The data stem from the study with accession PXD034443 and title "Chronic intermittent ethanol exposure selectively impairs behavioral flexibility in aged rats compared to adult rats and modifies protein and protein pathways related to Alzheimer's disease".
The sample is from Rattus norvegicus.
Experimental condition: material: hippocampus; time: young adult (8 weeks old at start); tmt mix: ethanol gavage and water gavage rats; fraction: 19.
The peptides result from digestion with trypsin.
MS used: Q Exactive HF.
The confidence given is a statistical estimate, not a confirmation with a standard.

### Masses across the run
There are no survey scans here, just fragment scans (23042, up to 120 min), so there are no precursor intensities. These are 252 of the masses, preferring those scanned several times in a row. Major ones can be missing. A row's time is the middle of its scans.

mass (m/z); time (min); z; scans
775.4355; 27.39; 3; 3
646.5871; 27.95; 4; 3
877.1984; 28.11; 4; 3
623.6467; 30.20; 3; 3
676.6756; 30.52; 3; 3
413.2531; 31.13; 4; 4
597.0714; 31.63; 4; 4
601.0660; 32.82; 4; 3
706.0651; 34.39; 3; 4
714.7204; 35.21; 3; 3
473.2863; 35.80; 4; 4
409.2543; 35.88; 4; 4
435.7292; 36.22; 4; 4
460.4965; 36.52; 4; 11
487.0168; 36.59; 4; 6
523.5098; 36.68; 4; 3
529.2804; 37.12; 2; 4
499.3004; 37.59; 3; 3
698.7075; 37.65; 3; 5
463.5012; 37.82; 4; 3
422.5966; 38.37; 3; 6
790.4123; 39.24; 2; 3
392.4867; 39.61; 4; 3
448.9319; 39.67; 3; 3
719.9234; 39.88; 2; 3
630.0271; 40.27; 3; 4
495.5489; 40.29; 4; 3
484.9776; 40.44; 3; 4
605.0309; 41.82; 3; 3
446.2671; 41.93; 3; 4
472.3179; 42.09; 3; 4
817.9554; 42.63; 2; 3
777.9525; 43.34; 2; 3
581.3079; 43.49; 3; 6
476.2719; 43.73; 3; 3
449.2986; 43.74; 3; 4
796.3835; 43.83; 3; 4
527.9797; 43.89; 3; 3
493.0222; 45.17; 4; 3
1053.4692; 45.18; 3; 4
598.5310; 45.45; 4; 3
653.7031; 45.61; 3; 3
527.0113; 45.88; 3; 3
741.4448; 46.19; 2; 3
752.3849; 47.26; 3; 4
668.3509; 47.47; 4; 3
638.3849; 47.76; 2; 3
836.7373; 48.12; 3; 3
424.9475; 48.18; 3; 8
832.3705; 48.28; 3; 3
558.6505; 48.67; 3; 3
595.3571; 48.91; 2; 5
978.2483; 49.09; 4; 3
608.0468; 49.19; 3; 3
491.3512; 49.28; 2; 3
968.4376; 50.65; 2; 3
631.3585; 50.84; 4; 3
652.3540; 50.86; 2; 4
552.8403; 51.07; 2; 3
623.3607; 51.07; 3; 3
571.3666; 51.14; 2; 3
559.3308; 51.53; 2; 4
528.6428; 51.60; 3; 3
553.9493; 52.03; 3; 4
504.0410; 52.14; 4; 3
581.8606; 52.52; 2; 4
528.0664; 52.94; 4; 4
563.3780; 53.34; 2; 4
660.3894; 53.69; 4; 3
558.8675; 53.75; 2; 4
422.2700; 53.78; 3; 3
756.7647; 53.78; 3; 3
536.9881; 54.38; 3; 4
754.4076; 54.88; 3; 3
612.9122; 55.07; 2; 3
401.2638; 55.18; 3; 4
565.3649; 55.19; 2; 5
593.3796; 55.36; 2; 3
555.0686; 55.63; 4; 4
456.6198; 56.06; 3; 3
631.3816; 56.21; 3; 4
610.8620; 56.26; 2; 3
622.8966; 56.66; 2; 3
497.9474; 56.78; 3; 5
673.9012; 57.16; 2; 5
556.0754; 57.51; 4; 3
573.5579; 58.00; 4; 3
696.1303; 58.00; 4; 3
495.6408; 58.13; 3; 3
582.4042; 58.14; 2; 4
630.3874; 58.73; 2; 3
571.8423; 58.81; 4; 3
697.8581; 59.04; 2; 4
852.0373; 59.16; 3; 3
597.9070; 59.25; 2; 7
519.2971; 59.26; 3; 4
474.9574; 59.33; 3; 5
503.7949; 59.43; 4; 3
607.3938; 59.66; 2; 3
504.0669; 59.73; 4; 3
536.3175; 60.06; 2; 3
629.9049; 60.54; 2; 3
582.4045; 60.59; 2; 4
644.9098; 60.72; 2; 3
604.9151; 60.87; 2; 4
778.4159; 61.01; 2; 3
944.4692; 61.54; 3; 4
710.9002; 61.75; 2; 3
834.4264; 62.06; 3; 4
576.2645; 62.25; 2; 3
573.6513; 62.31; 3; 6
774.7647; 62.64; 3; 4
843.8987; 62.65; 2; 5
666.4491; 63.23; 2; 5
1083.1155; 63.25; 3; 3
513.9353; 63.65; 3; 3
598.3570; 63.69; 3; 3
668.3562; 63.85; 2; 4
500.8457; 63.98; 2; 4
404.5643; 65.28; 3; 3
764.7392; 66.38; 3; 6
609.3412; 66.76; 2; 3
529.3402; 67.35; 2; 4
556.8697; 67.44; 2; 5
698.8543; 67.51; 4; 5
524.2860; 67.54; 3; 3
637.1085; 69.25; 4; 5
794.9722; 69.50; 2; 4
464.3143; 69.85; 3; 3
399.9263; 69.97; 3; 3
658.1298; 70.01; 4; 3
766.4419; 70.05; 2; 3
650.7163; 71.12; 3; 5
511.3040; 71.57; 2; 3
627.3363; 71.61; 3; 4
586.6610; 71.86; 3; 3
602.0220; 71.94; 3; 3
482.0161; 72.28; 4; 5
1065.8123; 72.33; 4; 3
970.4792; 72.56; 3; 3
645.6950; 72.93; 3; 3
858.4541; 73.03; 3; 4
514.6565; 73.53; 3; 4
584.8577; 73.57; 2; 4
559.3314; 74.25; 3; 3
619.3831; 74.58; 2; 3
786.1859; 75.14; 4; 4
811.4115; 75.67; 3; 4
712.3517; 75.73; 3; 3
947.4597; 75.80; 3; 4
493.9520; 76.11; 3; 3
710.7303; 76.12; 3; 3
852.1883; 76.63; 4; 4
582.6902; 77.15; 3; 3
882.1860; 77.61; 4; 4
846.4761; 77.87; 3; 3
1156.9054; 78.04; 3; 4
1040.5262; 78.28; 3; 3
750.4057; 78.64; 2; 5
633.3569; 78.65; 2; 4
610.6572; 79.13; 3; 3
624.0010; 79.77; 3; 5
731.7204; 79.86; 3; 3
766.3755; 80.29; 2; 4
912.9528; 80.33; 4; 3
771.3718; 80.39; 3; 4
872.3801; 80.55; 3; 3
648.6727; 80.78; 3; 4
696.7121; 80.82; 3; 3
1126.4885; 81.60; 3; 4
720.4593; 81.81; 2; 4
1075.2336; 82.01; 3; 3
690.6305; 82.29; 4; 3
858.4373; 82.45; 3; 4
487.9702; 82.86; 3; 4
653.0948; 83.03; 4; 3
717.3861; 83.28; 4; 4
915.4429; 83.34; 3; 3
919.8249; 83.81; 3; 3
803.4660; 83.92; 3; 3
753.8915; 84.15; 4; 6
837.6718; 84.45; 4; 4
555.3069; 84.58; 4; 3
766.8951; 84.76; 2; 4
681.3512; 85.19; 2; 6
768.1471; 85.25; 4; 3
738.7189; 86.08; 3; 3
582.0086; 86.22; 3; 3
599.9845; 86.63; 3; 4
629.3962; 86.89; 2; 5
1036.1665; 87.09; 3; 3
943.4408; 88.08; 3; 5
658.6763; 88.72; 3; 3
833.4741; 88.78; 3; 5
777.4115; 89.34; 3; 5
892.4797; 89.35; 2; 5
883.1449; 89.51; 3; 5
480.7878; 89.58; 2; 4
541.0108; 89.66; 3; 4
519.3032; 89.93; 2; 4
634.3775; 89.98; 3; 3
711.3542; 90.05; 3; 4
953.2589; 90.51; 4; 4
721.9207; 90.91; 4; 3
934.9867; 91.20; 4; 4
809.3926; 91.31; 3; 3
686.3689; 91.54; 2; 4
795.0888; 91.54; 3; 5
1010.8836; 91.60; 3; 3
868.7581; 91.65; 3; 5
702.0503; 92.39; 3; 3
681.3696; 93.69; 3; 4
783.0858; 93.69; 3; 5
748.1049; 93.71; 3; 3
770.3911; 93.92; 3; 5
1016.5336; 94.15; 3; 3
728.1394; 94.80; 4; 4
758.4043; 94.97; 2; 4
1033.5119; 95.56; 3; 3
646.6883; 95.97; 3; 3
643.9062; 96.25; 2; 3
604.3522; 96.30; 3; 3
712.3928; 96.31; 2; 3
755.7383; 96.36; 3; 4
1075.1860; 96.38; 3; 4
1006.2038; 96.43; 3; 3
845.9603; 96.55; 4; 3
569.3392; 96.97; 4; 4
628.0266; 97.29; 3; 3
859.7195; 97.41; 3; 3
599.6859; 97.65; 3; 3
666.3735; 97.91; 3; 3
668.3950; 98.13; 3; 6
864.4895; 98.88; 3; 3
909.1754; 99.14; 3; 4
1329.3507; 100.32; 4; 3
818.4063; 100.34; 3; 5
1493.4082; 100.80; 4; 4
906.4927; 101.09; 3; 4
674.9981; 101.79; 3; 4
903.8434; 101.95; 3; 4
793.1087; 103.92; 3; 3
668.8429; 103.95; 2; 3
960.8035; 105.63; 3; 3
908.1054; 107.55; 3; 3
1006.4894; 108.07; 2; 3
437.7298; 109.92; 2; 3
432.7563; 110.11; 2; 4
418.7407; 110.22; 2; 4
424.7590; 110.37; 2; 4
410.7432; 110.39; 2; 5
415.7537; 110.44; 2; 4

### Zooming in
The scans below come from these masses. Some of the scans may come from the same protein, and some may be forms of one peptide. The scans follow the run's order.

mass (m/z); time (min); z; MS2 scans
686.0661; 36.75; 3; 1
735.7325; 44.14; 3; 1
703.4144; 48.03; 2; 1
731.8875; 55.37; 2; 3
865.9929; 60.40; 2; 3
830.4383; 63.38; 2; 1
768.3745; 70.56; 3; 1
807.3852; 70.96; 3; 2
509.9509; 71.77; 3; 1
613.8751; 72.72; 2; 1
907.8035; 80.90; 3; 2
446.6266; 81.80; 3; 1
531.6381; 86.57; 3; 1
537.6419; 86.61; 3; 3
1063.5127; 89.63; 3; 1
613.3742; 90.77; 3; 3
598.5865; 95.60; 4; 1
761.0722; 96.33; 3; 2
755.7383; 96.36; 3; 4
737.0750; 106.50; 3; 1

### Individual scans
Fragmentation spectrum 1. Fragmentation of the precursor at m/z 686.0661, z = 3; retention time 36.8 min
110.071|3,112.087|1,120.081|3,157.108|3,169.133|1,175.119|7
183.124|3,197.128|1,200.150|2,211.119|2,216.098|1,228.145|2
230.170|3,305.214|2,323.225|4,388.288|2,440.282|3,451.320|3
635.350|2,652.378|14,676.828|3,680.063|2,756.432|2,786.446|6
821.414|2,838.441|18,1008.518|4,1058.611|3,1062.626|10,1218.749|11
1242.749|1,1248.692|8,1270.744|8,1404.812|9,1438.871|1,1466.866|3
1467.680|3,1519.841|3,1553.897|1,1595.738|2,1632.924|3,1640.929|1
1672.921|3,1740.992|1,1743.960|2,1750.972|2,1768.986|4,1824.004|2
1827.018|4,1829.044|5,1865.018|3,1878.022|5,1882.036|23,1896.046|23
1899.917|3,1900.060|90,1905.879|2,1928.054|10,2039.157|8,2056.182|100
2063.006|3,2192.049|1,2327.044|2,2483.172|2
Putative peptide: RAPVIDADK(tmtpro)PVSSQLR
Confidence: firm, 99%
Alternative assignments: none found
Protein: Cytoplasmic dynein 1 heavy chain 1 (Dync1h1, P38650)
Fragment assignments:
2056.182 p
838.441 b8
652.378 b6
1218.749 y8
1404.812 y10
1270.744 b9
175.119 y1
786.446 y7
1829.044 y14
1768.986 b14
157.108 y1-H2O
1632.924 y12
1466.866 b11
1519.841 y11
228.145 b2
305.214 cleaved tag
1750.972 b14-H2O
821.414 b8-NH3
680.063 p-H2O³⁺
211.119 b2-NH3
200.150 a2
635.350 b6-NH3
216.098 int SQ
1553.897 b12
112.087 imm R-NH3
1740.992 a14
1438.871 a11
197.128 int PV
1640.929 b13
1242.749 a9
169.133 int PV-CO

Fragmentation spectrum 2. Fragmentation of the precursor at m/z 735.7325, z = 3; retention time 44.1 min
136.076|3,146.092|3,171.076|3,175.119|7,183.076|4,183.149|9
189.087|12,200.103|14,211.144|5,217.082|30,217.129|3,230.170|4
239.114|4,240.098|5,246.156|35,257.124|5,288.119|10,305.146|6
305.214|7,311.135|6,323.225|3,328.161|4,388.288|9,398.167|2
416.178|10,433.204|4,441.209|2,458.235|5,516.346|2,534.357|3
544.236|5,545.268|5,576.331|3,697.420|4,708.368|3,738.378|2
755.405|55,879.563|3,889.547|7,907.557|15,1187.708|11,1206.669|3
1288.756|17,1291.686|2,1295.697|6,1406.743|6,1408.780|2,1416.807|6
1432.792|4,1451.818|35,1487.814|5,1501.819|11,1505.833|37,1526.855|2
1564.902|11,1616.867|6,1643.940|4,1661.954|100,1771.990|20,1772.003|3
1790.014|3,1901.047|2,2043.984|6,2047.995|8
Putative peptide: SEAQQPIYTK(tmtpro)PLSPDAR
Confidence: firm, 99%
Alternative assignments: none found
Protein: LIM domain and actin-binding protein 1 (Lima1, F1LR10)
Fragment assignments:
1661.954 y12
755.405 y7
1451.818 y10
246.156 y2
217.082 b2
1288.756 y9
907.557 int PIYTK(tmtpro)
200.103 int AQ
189.087 a2
1564.902 y11
1187.708 y8
288.119 b3
416.178 b4
183.149 int PI-CO
305.214 cleaved tag
175.119 y1
458.235 y4
257.124 int QQ
544.236 b5
545.268 y5
211.144 int PI
328.161 int AQQ
1643.940 y12-H2O
697.420 int YTK(tmtpro)
1790.014 y13
136.076 imm Y
534.357 int TK(tmtpro)
1772.003 y13-H2O
441.209 y4-NH3
738.378 y7-NH3
398.167 b4-H2O
1901.047 y14-NH3
516.346 int TK(tmtpro)-H2O

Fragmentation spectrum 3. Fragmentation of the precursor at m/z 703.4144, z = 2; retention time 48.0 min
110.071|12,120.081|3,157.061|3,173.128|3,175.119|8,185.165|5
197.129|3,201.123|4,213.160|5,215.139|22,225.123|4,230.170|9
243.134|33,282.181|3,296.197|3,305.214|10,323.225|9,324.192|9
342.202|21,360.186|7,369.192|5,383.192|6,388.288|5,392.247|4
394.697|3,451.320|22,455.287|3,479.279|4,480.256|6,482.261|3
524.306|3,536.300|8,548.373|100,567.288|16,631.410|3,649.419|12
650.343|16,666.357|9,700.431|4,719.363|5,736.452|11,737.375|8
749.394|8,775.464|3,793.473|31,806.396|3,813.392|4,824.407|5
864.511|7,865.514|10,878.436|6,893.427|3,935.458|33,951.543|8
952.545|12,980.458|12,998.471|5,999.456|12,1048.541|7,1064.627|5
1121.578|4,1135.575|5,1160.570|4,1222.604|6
Putative peptide: EIVLSAGSTPK(tmtpro)
Confidence: firm, 99%
Alternative assignments: none found
Protein: Cytoplasmic dynein 1 heavy chain 1 (Dync1h1, P38650)
Fragment assignments:
548.373 y2
243.134 b2
793.473 y5
215.139 a2
451.320 y1
342.202 b3
649.419 y3
736.452 y4
305.214 cleaved tag
324.192 b3-H2O
951.543 y7
864.511 y6
1064.627 y8
185.165 int IV-CO
213.160 int IV
225.123 b2-H2O
201.123 int LS
775.464 y5-H2O
455.287 b4
524.306 b5-H2O
173.128 int LS-CO
631.410 y3-H2O

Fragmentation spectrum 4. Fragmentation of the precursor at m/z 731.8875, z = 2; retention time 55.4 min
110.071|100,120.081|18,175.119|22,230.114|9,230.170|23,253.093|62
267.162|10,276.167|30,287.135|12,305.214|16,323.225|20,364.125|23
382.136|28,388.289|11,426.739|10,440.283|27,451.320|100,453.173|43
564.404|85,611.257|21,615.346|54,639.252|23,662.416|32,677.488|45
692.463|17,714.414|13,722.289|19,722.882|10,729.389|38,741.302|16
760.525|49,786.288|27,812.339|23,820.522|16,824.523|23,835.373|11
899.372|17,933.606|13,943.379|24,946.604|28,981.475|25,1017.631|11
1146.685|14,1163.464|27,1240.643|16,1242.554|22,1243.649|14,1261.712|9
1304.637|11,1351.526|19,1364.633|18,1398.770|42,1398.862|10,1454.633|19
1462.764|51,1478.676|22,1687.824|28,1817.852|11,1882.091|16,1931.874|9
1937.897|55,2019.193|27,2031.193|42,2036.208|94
Putative peptide: no reliable match
A peptide near this m/z would explain some peaks: (tmtpro)-YFVQGMGYMASSC(cam)MTR (3+, m/z 731.67): y1 175.119, y2 276.167, b2 615.346, b3 714.414, y6 741.302, y7 812.339, y8 943.379, y10 1163.464, y12 1351.526

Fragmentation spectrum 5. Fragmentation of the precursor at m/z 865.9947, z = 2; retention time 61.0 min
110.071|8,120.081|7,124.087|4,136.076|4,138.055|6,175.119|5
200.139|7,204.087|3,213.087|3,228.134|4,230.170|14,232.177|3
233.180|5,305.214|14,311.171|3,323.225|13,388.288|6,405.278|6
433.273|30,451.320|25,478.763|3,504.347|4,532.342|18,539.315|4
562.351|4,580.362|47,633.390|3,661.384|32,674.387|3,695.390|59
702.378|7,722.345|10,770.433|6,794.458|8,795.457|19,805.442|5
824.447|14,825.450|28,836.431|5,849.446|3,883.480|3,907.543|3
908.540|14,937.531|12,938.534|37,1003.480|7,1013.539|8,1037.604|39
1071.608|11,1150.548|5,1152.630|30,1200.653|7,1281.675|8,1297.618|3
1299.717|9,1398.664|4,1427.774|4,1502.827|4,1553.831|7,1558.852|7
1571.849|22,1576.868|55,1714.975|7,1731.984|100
Putative peptide: (tmtpro)-QVEYLVN(deam)EK(tmtpro)
Confidence: firm, 99%
Alternative assignments: none found
Protein: Aspartate aminotransferase, cytoplasmic (Got1, P13221)
Fragment assignments:
695.390 y3
580.362 y2
661.384 b3
433.273 b1
451.320 y1
532.342 b2
305.214 cleaved tag
824.447 b4
937.531 b5
794.458 y4
405.278 a1
562.351 y2-H2O
136.076 imm Y
504.347 a2
907.543 y5
633.390 a3

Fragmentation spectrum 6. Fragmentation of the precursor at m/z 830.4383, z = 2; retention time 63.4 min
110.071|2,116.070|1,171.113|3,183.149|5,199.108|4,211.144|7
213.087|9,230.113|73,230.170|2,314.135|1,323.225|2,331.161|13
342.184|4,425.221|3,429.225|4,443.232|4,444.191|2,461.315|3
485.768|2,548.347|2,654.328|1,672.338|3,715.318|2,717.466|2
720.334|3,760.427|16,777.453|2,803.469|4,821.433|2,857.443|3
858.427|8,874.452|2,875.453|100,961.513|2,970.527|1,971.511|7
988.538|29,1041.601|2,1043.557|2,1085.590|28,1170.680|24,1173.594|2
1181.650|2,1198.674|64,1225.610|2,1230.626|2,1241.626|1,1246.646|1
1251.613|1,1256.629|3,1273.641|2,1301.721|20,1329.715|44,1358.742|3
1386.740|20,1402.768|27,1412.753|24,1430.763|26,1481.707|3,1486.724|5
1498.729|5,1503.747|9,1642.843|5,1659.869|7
Putative peptide: not identified

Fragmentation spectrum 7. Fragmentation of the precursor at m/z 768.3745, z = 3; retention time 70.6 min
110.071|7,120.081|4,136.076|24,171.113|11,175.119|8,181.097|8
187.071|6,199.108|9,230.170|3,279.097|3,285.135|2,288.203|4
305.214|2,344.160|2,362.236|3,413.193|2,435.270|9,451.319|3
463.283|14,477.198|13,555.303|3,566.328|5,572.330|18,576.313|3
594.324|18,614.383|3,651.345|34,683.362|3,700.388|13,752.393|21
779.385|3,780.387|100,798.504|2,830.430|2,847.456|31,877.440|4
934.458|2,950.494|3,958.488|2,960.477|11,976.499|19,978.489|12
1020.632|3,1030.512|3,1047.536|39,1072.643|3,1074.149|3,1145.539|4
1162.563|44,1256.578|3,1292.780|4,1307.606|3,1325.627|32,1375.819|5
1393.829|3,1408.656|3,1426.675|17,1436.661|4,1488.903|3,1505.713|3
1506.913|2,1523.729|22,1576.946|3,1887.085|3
Putative peptide: (tmtpro)-GTMGEPTYDAEFQHFLR
Confidence: firm, 99%
Alternative assignments: none found
Protein: Cytoplasmic dynein 1 heavy chain 1 (Dync1h1, P38650)
Fragment assignments:
780.387 b5
1162.563 y9
1047.536 y8
651.345 b4
1325.627 y10
847.456 y6
136.076 imm Y
1523.729 y12
752.393 a5
976.499 y7
594.324 b3
572.330 y4
1426.675 y11
463.283 b2
477.198 int PTYD
700.388 y5
978.489 b7
171.113 int PT-CO
960.477 b7-H2O
199.108 int PT
435.270 y3
175.119 y1
181.097 int PT-H2O
110.071 imm H
187.071 int GE
566.328 a3
1145.539 y9-NH3
288.203 y2
120.081 imm F
877.440 b6
1505.713 y12-H2O
362.236 b1
1408.656 y11-H2O
279.097 int YD
1307.606 y10-H2O
1256.578 b9
1030.512 y8-NH3
555.303 y4-NH3
683.362 y5-NH3
950.494 a7
576.313 b3-H2O
958.488 y7-H2O
285.135 int HF
305.214 cleaved tag
830.430 y6-NH3
413.193 int FQH
Apparently also in the isolation window: (tmtpro)-K(tmtpro)QALQDTLALYK(tmtpro) (3+, m/z 768.81): y1 451.319, y2 614.383, y4 798.504, b6 1292.780, b7 1393.829, b8 1506.913

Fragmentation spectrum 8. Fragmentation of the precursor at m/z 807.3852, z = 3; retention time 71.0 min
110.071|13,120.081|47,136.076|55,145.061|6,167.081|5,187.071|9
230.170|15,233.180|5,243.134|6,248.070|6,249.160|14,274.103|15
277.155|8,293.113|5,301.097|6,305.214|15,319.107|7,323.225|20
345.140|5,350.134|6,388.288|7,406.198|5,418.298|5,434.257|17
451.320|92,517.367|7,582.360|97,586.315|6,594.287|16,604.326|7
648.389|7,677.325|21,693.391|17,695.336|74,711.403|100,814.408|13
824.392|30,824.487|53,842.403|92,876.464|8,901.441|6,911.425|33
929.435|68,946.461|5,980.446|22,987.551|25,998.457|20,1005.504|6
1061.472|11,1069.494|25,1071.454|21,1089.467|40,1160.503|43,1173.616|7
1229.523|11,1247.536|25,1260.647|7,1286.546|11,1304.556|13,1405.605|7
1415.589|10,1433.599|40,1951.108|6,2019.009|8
Putative peptide: (tmtpro)-EC(cam)TFSC(cam)ASGEYLEMK(tmtpro)
Confidence: firm, 99%
Alternative assignments: none found
Protein: Similar to RIKEN cDNA 9330182L06 (Predicted), isoform CRA_a (Elapor2, A6K224)
Fragment assignments:
711.403 y3
582.360 y2
842.403 b4
451.320 y1
695.336 b3
929.435 b5
136.076 imm Y
824.487 y4
120.081 imm F
1160.503 b7
1433.599 b10
1089.467 b6
911.425 b5-H2O
824.392 b4-H2O
987.551 y5
1247.536 b8
677.325 b3-H2O
1071.454 b6-H2O
434.257 b1
693.391 y3-H2O
594.287 b2
274.103 int SGE
305.214 cleaved tag
249.160 int YL-CO
1304.556 b9
814.408 a4
1229.523 b8-H2O
1286.546 b9-H2O
1061.472 a6
1415.589 b10-H2O
187.071 int GE
277.155 int YL
1260.647 y8
319.107 int SC(cam)A
1173.616 y7
1405.605 a10
145.061 int SG
901.441 a5
301.097 int SC(cam)A-H2O
243.134 int LE
350.134 int GEY
248.070 int SC(cam)
293.113 int EY
345.140 int ASGE
406.198 int EYL

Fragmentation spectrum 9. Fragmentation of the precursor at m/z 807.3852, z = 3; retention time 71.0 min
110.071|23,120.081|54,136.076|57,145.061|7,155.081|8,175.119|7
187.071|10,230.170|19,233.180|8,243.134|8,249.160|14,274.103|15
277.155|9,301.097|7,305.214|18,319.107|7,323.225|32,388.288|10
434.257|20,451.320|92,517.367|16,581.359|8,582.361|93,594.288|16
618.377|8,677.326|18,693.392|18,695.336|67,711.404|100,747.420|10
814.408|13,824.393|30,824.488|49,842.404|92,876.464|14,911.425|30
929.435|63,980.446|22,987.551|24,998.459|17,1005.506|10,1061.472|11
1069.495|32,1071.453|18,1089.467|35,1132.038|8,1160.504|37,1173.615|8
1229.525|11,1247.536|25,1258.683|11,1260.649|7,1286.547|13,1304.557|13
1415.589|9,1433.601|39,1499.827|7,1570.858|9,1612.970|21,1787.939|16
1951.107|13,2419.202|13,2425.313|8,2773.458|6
Same precursor as scan 8 and at about the same time. Shared peaks include scan 8's b10, y1, y2, y3, y4, y5, y7 and y8.
Putative peptide: (tmtpro)-EC(cam)TFSC(cam)ASGEYLEMK(tmtpro)
Confidence: firm, 99%
Alternative assignments: none found
Protein: Similar to RIKEN cDNA 9330182L06 (Predicted), isoform CRA_a (Elapor2, A6K224)
Fragment assignments:
711.404 y3
582.361 y2
451.320 y1
842.404 b4
695.336 b3
929.435 b5
136.076 imm Y
120.081 imm F
824.488 y4
1433.601 b10
1160.504 b7
1089.467 b6
824.393 b4-H2O
911.425 b5-H2O
1247.536 b8
987.551 y5
434.257 b1
305.214 cleaved tag
1071.453 b6-H2O
677.326 b3-H2O
693.392 y3-H2O
594.288 b2
274.103 int SGE
249.160 int YL-CO
1304.557 b9
1286.547 b9-H2O
814.408 a4
1229.525 b8-H2O
1061.472 a6
187.071 int GE
1415.589 b10-H2O
277.155 int YL
1173.615 y7
243.134 int LE
1260.649 y8
319.107 int SC(cam)A
145.061 int SG
301.097 int SC(cam)A-H2O

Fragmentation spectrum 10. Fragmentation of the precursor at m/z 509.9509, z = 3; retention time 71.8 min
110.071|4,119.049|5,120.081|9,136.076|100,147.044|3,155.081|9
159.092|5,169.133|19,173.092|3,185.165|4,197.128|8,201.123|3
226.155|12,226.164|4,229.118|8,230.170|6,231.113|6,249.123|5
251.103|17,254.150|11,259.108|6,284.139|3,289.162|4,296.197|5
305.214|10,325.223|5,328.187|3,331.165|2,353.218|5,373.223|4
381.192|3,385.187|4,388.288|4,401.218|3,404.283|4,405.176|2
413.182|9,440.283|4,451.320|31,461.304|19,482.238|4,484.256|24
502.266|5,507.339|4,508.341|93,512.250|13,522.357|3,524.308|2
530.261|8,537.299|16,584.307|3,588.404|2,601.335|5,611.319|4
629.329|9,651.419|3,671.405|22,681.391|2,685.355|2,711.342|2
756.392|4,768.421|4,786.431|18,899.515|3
Putative peptide: EFGPVVIDYGK(tmtpro)
Confidence: firm, 99%
Alternative assignments: none found
Protein: Cytoplasmic dynein 1 heavy chain 1 (Dync1h1, P38650)
Fragment assignments:
136.076 imm Y
508.341 y2
451.320 y1
671.405 y3
169.133 int PV-CO
786.431 y4
512.250 b5-H2O
254.150 int GPV
305.214 cleaved tag
120.081 imm F
413.182 b4-H2O
629.329 b6
155.081 int GP
197.128 int PV
229.118 int ID
530.261 b5
259.108 b2-H2O
249.123 a2
601.335 a6
502.266 a5
296.197 int PVV
353.218 int GPVV
611.319 b6-H2O
768.421 y4-H2O
226.164 y1²⁺
401.218 int FGPV
328.187 int VID
899.515 y5
201.123 int ID-CO
524.308 int PVVID

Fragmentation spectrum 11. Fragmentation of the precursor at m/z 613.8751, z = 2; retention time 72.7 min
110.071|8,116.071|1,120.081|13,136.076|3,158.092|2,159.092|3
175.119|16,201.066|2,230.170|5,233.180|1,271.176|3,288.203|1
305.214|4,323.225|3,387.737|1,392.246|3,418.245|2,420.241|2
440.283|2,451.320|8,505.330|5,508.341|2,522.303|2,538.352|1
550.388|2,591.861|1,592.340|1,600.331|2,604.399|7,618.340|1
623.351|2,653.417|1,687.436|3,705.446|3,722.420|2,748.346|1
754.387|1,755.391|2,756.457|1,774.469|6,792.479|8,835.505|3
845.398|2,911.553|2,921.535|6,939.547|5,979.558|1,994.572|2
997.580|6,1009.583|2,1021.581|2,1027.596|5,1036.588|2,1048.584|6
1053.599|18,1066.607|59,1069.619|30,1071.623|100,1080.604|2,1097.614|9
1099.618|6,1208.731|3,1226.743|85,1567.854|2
Putative peptide: (tmtpro)-SLVTSFIR
Confidence: firm, 99%
Alternative assignments: none found
Protein: Glutathione S-transferase omega-1 (Gsto1, Q9Z339)
Fragment assignments:
1226.743 p
175.119 y1
120.081 imm F
792.479 b5
604.399 b3
921.535 b6-H2O
774.469 b5-H2O
505.330 b2
939.547 b6
305.214 cleaved tag
705.446 b4
687.436 b4-H2O
271.176 y2-NH3
835.505 y7
392.246 b1
722.420 y6
623.351 y5
911.553 a6
158.092 y1-NH3
418.245 y3-NH3
522.303 y4
288.203 y2

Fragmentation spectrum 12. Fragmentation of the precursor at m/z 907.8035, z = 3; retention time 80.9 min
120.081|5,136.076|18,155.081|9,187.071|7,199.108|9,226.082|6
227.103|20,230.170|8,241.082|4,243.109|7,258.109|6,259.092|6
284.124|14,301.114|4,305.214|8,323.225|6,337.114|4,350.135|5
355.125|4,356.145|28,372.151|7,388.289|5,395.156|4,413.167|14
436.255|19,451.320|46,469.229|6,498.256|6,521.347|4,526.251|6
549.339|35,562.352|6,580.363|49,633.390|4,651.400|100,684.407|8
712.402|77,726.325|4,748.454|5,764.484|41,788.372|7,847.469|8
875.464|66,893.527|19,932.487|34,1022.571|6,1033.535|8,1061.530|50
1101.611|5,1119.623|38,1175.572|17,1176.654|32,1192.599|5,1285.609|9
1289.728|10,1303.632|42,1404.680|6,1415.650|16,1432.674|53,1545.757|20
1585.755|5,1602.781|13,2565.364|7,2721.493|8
Putative peptide: (tmtpro)-MLYYGENQELGPEEIAEK(tmtpro)
Confidence: firm, 99%
Alternative assignments: none found
Protein: Laminin subunit alpha-4 (Lama4, F1LTF8)
Fragment assignments:
651.400 y3
712.402 b3
875.464 b4
1432.674 b9
1061.530 b6
580.363 y2
451.320 y1
1303.632 b8
764.484 y4
1119.623 y7
549.339 b2
932.487 b5
1176.654 y8
356.145 int PEE
1545.757 b10
227.103 int PE
893.527 y5
436.255 b1
136.076 imm Y
1175.572 b7
1415.650 b9-NH3
284.124 int GPE
413.167 int GPEE
1602.781 b11
1289.728 y9
155.081 int GP
1285.609 b8-H2O
199.108 int PE-CO
847.469 a4
684.407 a3
1033.535 a6
305.214 cleaved tag
243.109 int NQ
372.151 int ENQ
187.071 int GE
1404.680 a9
469.229 int PEEI
1022.571 y6
258.109 int QE
259.092 int EE
562.352 y2-H2O
1101.611 y7-H2O
1585.755 b11-NH3
350.135 int YGE
241.082 int EE-H2O
301.114 int GEN
521.347 a2
633.390 y3-H2O

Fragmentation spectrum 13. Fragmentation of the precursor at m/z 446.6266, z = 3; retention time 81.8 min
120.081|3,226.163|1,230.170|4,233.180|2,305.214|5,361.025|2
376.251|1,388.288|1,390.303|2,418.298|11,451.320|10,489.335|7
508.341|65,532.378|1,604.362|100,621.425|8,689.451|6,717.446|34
Putative peptide: (tmtpro)-LADLLGK(tmtpro)
Confidence: firm, 99%
Alternative assignments: none found
Protein: Cytoplasmic dynein 1 heavy chain 1 (Dync1h1, P38650)
Fragment assignments:
604.362 b3
508.341 y2
717.446 b4
418.298 b1
451.320 y1
621.425 y3
489.335 b2
689.451 a4
305.214 cleaved tag
390.303 a1
226.163 y1²⁺

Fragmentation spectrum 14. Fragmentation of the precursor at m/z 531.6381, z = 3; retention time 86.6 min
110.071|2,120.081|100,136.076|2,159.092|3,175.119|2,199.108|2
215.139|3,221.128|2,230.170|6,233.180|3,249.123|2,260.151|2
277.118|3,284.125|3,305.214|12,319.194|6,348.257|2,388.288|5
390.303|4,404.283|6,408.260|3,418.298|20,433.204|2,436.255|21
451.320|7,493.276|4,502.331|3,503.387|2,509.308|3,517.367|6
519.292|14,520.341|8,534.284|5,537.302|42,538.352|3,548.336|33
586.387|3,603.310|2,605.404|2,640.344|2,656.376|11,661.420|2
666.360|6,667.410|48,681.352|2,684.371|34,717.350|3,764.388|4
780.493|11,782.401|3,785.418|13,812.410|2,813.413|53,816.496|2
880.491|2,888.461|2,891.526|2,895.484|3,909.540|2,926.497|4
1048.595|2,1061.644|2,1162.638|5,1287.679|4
Putative peptide: (tmtpro)-MTFELFS(-h2o)K(tmtpro)
Confidence: good, 90%
Alternative assignments: none found
Protein: Glutathione S-transferase omega-1 (Gsto1, Q9Z339)
Fragment assignments:
120.081 imm F
813.413 b4
667.410 y3
537.302 b2
684.371 b3
436.255 b1
519.292 b2-H2O
785.418 a4
305.214 cleaved tag
780.493 y4
656.376 a3
520.341 y2
451.320 y1
666.360 b3-H2O
926.497 b5
408.260 a1
509.308 a2
502.331 y2-H2O
277.118 int FE
909.540 y5
891.526 y5-H2O
221.128 int TF-CO
249.123 int TF

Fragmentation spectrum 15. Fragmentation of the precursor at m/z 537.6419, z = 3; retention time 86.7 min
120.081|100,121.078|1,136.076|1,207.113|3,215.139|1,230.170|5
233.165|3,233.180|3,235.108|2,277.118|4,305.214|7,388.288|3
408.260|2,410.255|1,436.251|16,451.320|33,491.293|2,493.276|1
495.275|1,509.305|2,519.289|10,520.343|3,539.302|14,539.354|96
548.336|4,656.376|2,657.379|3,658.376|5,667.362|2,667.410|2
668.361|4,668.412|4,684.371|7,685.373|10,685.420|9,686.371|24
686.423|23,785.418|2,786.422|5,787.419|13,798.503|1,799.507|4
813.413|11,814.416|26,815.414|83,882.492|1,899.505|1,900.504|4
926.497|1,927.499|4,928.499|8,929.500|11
Relative to scan 14, this peptide measures about 18.01 Da heavier. Shared peaks include scan 14's b1, b3, b4, b5 and y1. Moved by the same mass: scan 14's y3 to 685.420, y4 to 798.503.
Putative peptide: (tmtpro)-MTFELFSK(tmtpro)
Confidence: firm, 99%
Alternative assignments: none found
Protein: Glutathione S-transferase omega-1 (Gsto1, Q9Z339)
Fragment assignments:
120.081 imm F
451.320 y1
436.251 b1
813.413 b4
519.289 b2-H2O
685.420 y3
305.214 cleaved tag
684.371 b3
520.343 y2-H2O
509.305 a2
408.260 a1
785.418 a4
667.410 y3-H2O
656.376 a3
926.497 b5
798.503 y4

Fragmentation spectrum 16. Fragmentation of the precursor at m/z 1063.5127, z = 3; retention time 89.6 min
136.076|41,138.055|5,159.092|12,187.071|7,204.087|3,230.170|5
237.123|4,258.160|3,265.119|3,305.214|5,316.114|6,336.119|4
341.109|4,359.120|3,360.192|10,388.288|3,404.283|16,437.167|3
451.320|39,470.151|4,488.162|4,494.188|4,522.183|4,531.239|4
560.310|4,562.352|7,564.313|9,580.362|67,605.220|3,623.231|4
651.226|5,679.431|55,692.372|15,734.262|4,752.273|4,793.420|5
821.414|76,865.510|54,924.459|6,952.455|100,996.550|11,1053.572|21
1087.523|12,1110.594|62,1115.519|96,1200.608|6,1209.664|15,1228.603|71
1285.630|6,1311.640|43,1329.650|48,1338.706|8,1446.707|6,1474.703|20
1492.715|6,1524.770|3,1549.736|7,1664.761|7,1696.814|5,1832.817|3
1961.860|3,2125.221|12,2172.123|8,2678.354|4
Putative peptide: (tmtpro)-VC(cam)QEMYLTYGDGEEVGGMWVEK(tmtpro)
Confidence: firm, 99%
Alternative assignments: none found
Protein: a variant or close relative of Cytoplasmic dynein 1 heavy chain 1 (Dync1h1, P38650)
Fragment assignments:
952.455 b5
1115.519 b6
821.414 b4
1228.603 b7
580.362 y2
1110.594 y7
679.431 y3
865.510 y4
1329.650 b8
1311.640 b8-H2O
136.076 imm Y
451.320 y1
1053.572 y6
1474.703 b9-H2O
404.283 b1
1209.664 y8
692.372 b3
1087.523 a6
159.092 imm W
996.550 y5
564.313 b2
1338.706 y9
1664.761 b11
562.352 y2-H2O
187.071 int GE
1549.736 b10
1492.715 b9
924.459 a5
1200.608 a7
316.114 int GEE
305.214 cleaved tag
1696.814 y13
793.420 a4
237.123 int TY-CO
336.119 int YGD
1524.770 y11
1832.817 b13-H2O
1961.860 b14-H2O
359.120 int GDGE
265.119 int TY
437.167 int TYGD

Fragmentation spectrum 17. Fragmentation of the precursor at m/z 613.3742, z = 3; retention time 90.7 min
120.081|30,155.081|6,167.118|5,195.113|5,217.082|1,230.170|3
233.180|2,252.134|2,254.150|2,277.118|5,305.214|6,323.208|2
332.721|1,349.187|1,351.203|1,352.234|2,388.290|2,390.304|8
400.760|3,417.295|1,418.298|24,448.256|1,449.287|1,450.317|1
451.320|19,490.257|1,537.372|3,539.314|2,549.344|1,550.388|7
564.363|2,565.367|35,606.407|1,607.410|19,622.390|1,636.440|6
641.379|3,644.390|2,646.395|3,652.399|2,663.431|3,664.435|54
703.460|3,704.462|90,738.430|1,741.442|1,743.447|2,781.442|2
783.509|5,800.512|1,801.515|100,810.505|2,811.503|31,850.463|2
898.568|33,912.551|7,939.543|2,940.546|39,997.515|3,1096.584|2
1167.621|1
Putative peptide: (tmtpro)-IFVFEPPPGVK(tmtpro)
Confidence: firm, 99%
Alternative assignments: none found
Protein: Cytoplasmic dynein 1 heavy chain 1 (Dync1h1, P38650)
Fragment assignments:
801.515 y5
704.462 y4
664.435 b3
940.546 b5
565.367 b2
898.568 y6
811.503 b4
120.081 imm F
418.298 b1
607.410 y3
451.320 y1
390.304 a1
550.388 y2
912.551 a5
305.214 cleaved tag
636.440 a3
155.081 int PG
783.509 a4
195.113 int PP
167.118 int PP-CO
277.118 int FE
537.372 a2
254.150 int PGV
252.134 int PPG
351.203 int PPGV
349.187 int PPPG
448.256 int PPPGV

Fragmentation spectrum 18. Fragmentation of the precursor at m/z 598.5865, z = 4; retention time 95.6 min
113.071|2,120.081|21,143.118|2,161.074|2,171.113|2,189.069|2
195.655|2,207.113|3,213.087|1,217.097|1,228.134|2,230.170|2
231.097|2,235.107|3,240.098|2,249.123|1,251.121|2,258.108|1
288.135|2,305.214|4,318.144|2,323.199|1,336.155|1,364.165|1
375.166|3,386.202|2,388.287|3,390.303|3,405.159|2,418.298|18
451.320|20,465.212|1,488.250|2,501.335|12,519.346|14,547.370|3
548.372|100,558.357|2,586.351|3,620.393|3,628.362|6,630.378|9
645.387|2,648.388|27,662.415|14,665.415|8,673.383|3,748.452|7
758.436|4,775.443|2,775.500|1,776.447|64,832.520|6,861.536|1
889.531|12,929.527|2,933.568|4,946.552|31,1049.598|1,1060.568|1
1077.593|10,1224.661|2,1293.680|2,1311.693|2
Putative peptide: (tmtpro)-ITEQIGMFSFTGLNPK(tmtpro)
Confidence: firm, 99%
Alternative assignments: none found
Protein: Aspartate aminotransferase, cytoplasmic (Got1, P13221)
Fragment assignments:
548.372 y2
776.447 b4
946.552 b6
648.388 b3
120.081 imm F
451.320 y1
418.298 b1
519.346 b2
662.415 y3
889.531 b5
501.335 b2-H2O
1077.593 b7
630.378 b3-H2O
748.452 a4
832.520 y5
305.214 cleaved tag
758.436 b4-H2O
933.568 y6
235.107 int FS
390.303 a1
207.113 int FS-CO
620.393 a3
1293.680 b9-H2O
929.527 b6-NH3
1224.661 b8
143.118 int IG-CO
240.098 int EQ-H2O
318.144 int SFT-H2O
189.069 int GM
386.202 int TGLN
1311.693 b9
161.074 int GM-CO
645.387 y3-NH3
171.113 int IG
231.097 int TE
228.134 int LN
336.155 int SFT
775.500 y4
217.097 int FS-H2O
1060.568 b7-NH3
323.199 y3-NH3²⁺
1049.598 a7
861.536 a5
213.087 int TE-H2O
258.108 int EQ
249.123 int FT

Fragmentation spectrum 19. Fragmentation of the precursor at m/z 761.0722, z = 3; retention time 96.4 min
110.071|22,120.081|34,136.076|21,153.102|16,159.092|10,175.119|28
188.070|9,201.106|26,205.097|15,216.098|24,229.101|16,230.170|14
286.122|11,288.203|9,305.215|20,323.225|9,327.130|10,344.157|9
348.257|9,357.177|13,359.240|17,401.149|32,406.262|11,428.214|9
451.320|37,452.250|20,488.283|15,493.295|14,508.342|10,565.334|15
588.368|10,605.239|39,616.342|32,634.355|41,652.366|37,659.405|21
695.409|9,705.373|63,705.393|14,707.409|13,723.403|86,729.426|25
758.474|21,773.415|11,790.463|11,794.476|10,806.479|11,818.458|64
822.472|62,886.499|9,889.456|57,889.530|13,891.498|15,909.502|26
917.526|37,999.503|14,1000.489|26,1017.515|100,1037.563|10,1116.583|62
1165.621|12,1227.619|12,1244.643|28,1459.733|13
Putative peptide: (tmtpro)-M(ox)LSAVSQQVQC(cam)IQEALR
Confidence: firm, 99%
Alternative assignments: none found
Protein: Cytoplasmic dynein 1 heavy chain 1 (Dync1h1, P38650)
Fragment assignments:
1017.515 y8
723.403 b4
1116.583 y9
822.472 b5
889.456 y7
634.355 b3-H2O
652.366 b3
616.342 y5
175.119 y1
1244.643 y10
909.502 b6
1000.489 y8-NH3
729.426 y6
216.098 int SQ
758.474 b5-CH4SO
659.405 b4-CH4SO
452.250 b1
305.215 cleaved tag
359.240 y3
488.283 y4
891.498 b6-H2O
565.334 b2
705.393 b4-H2O
999.503 y8-H2O
1459.733 y12
1165.621 b8
1227.619 y10-NH3
588.368 b3-CH4SO
1037.563 b7
794.476 a5
344.157 int SQQ
288.203 y2
695.409 a4

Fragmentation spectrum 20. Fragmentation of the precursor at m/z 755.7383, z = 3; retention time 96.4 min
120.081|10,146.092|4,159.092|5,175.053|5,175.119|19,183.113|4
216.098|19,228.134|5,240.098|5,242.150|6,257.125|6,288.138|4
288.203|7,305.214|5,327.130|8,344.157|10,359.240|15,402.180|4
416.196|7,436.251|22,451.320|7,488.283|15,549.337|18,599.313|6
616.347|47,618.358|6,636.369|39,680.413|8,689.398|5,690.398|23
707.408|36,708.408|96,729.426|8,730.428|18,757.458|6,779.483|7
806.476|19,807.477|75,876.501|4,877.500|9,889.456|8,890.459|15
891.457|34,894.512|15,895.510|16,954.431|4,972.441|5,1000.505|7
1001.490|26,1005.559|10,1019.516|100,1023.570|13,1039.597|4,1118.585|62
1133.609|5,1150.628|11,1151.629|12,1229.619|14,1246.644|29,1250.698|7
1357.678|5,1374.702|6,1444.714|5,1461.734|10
Against scan 19, this peptide measures about 16.00 Da lighter. The peaks in common include that scan's y1, y2, y3, y4, y5, y6 and y7. Shifted by that mass: scan 19's b1 to 436.251, b2 to 549.337, b3 to 636.369, b4 to 707.408, b5 to 806.476.
Putative peptide: (tmtpro)-MLSAVSQQVQC(cam)IQEALR
Confidence: firm, 99%
Alternative assignments: none found
Protein: Cytoplasmic dynein 1 heavy chain 1 (Dync1h1, P38650)
Fragment assignments:
616.347 y5
636.369 b3
707.408 b4
436.251 b1
806.476 b5
175.119 y1
549.337 b2
359.240 y3
488.283 y4
344.157 int SQQ
889.456 y7
729.426 y6
288.203 y2
599.313 y5-NH3
618.358 b3-H2O
305.214 cleaved tag
689.398 b4-H2O
402.180 int QC(cam)I

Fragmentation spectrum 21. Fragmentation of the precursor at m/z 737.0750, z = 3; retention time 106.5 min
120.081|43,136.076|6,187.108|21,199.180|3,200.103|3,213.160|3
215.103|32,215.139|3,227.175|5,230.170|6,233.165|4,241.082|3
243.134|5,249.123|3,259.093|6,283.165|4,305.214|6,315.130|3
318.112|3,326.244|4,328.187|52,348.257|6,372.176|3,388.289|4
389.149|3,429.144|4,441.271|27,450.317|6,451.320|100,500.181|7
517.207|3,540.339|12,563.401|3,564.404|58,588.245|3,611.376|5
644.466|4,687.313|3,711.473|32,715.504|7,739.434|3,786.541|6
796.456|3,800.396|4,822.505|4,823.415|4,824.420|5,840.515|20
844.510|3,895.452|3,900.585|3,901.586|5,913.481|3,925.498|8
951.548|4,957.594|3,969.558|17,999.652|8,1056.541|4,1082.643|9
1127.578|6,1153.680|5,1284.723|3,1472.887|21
Putative peptide: DVLLVAQGEMALEEFLK(tmtpro)
Confidence: firm, 99%
Alternative assignments: none found
Protein: Cytoplasmic dynein 1 heavy chain 1 (Dync1h1, P38650)
Fragment assignments:
451.320 y1
564.404 y2
328.187 b3
120.081 imm F
215.103 b2
711.473 y3
441.271 b4
187.108 a2
840.515 y4
969.558 y5
540.339 b5
1082.643 y6
925.498 b9
305.214 cleaved tag
1127.578 b11
259.093 int EE
243.134 int LE
611.376 b6
1153.680 y7
227.175 int LL
1056.541 b10
822.505 y4-H2O
951.548 y5-H2O
326.244 int VLL
796.456 b8
389.149 int GEMA
199.180 int LL-CO
318.112 int GEM
241.082 int EE-H2O
213.160 int VL
215.139 int LE-CO
739.434 b7
1284.723 y8
315.130 int QGE
200.103 int AQ
372.176 int LEE

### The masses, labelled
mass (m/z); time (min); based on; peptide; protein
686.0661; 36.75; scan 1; RAPVIDADK(tmtpro)PVSSQLR; Dync1h1
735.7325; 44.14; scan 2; SEAQQPIYTK(tmtpro)PLSPDAR; Lima1
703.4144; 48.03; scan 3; EIVLSAGSTPK(tmtpro); Dync1h1
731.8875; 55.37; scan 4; not assigned; -
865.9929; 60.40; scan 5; (tmtpro)-QVEYLVN(deam)EK(tmtpro); Got1
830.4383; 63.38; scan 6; not assigned; -
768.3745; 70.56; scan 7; (tmtpro)-GTMGEPTYDAEFQHFLR; Dync1h1
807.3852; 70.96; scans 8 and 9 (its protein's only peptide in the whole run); (tmtpro)-EC(cam)TFSC(cam)ASGEYLEMK(tmtpro); Elapor2 (rests on one peptide)
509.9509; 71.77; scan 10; EFGPVVIDYGK(tmtpro); Dync1h1
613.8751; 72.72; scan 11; (tmtpro)-SLVTSFIR; Gsto1
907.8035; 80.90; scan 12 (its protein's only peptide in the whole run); (tmtpro)-MLYYGENQELGPEEIAEK(tmtpro); Lama4 (rests on one peptide)
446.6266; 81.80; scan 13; (tmtpro)-LADLLGK(tmtpro); Dync1h1
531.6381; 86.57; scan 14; (tmtpro)-MTFELFS(-h2o)K(tmtpro); Gsto1
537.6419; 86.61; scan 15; (tmtpro)-MTFELFSK(tmtpro); Gsto1
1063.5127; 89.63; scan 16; (tmtpro)-VC(cam)QEMYLTYGDGEEVGGMWVEK(tmtpro); a variant or close relative of Dync1h1
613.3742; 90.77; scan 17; (tmtpro)-IFVFEPPPGVK(tmtpro); Dync1h1
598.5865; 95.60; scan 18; (tmtpro)-ITEQIGMFSFTGLNPK(tmtpro); Got1
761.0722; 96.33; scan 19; (tmtpro)-M(ox)LSAVSQQVQC(cam)IQEALR; Dync1h1
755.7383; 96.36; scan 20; (tmtpro)-MLSAVSQQVQC(cam)IQEALR; Dync1h1
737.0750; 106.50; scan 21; DVLLVAQGEMALEEFLK(tmtpro); Dync1h1

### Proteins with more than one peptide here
- Scans 1, 3, 7, 10, 13, 16, 17, 19, 20 and 21: 9 peptides of Cytoplasmic dynein 1 heavy chain 1 (Dync1h1, P38650) or of its close relatives.
- Scans 5 and 18: 2 peptides of Aspartate aminotransferase, cytoplasmic (Got1, P13221). These scans cover residues 354-378 of its 413 residues.
- Scans 11, 14 and 15: 2 peptides of Glutathione S-transferase omega-1 (Gsto1, Q9Z339). These scans cover residues 115-122 and 125-132 of its 241 residues.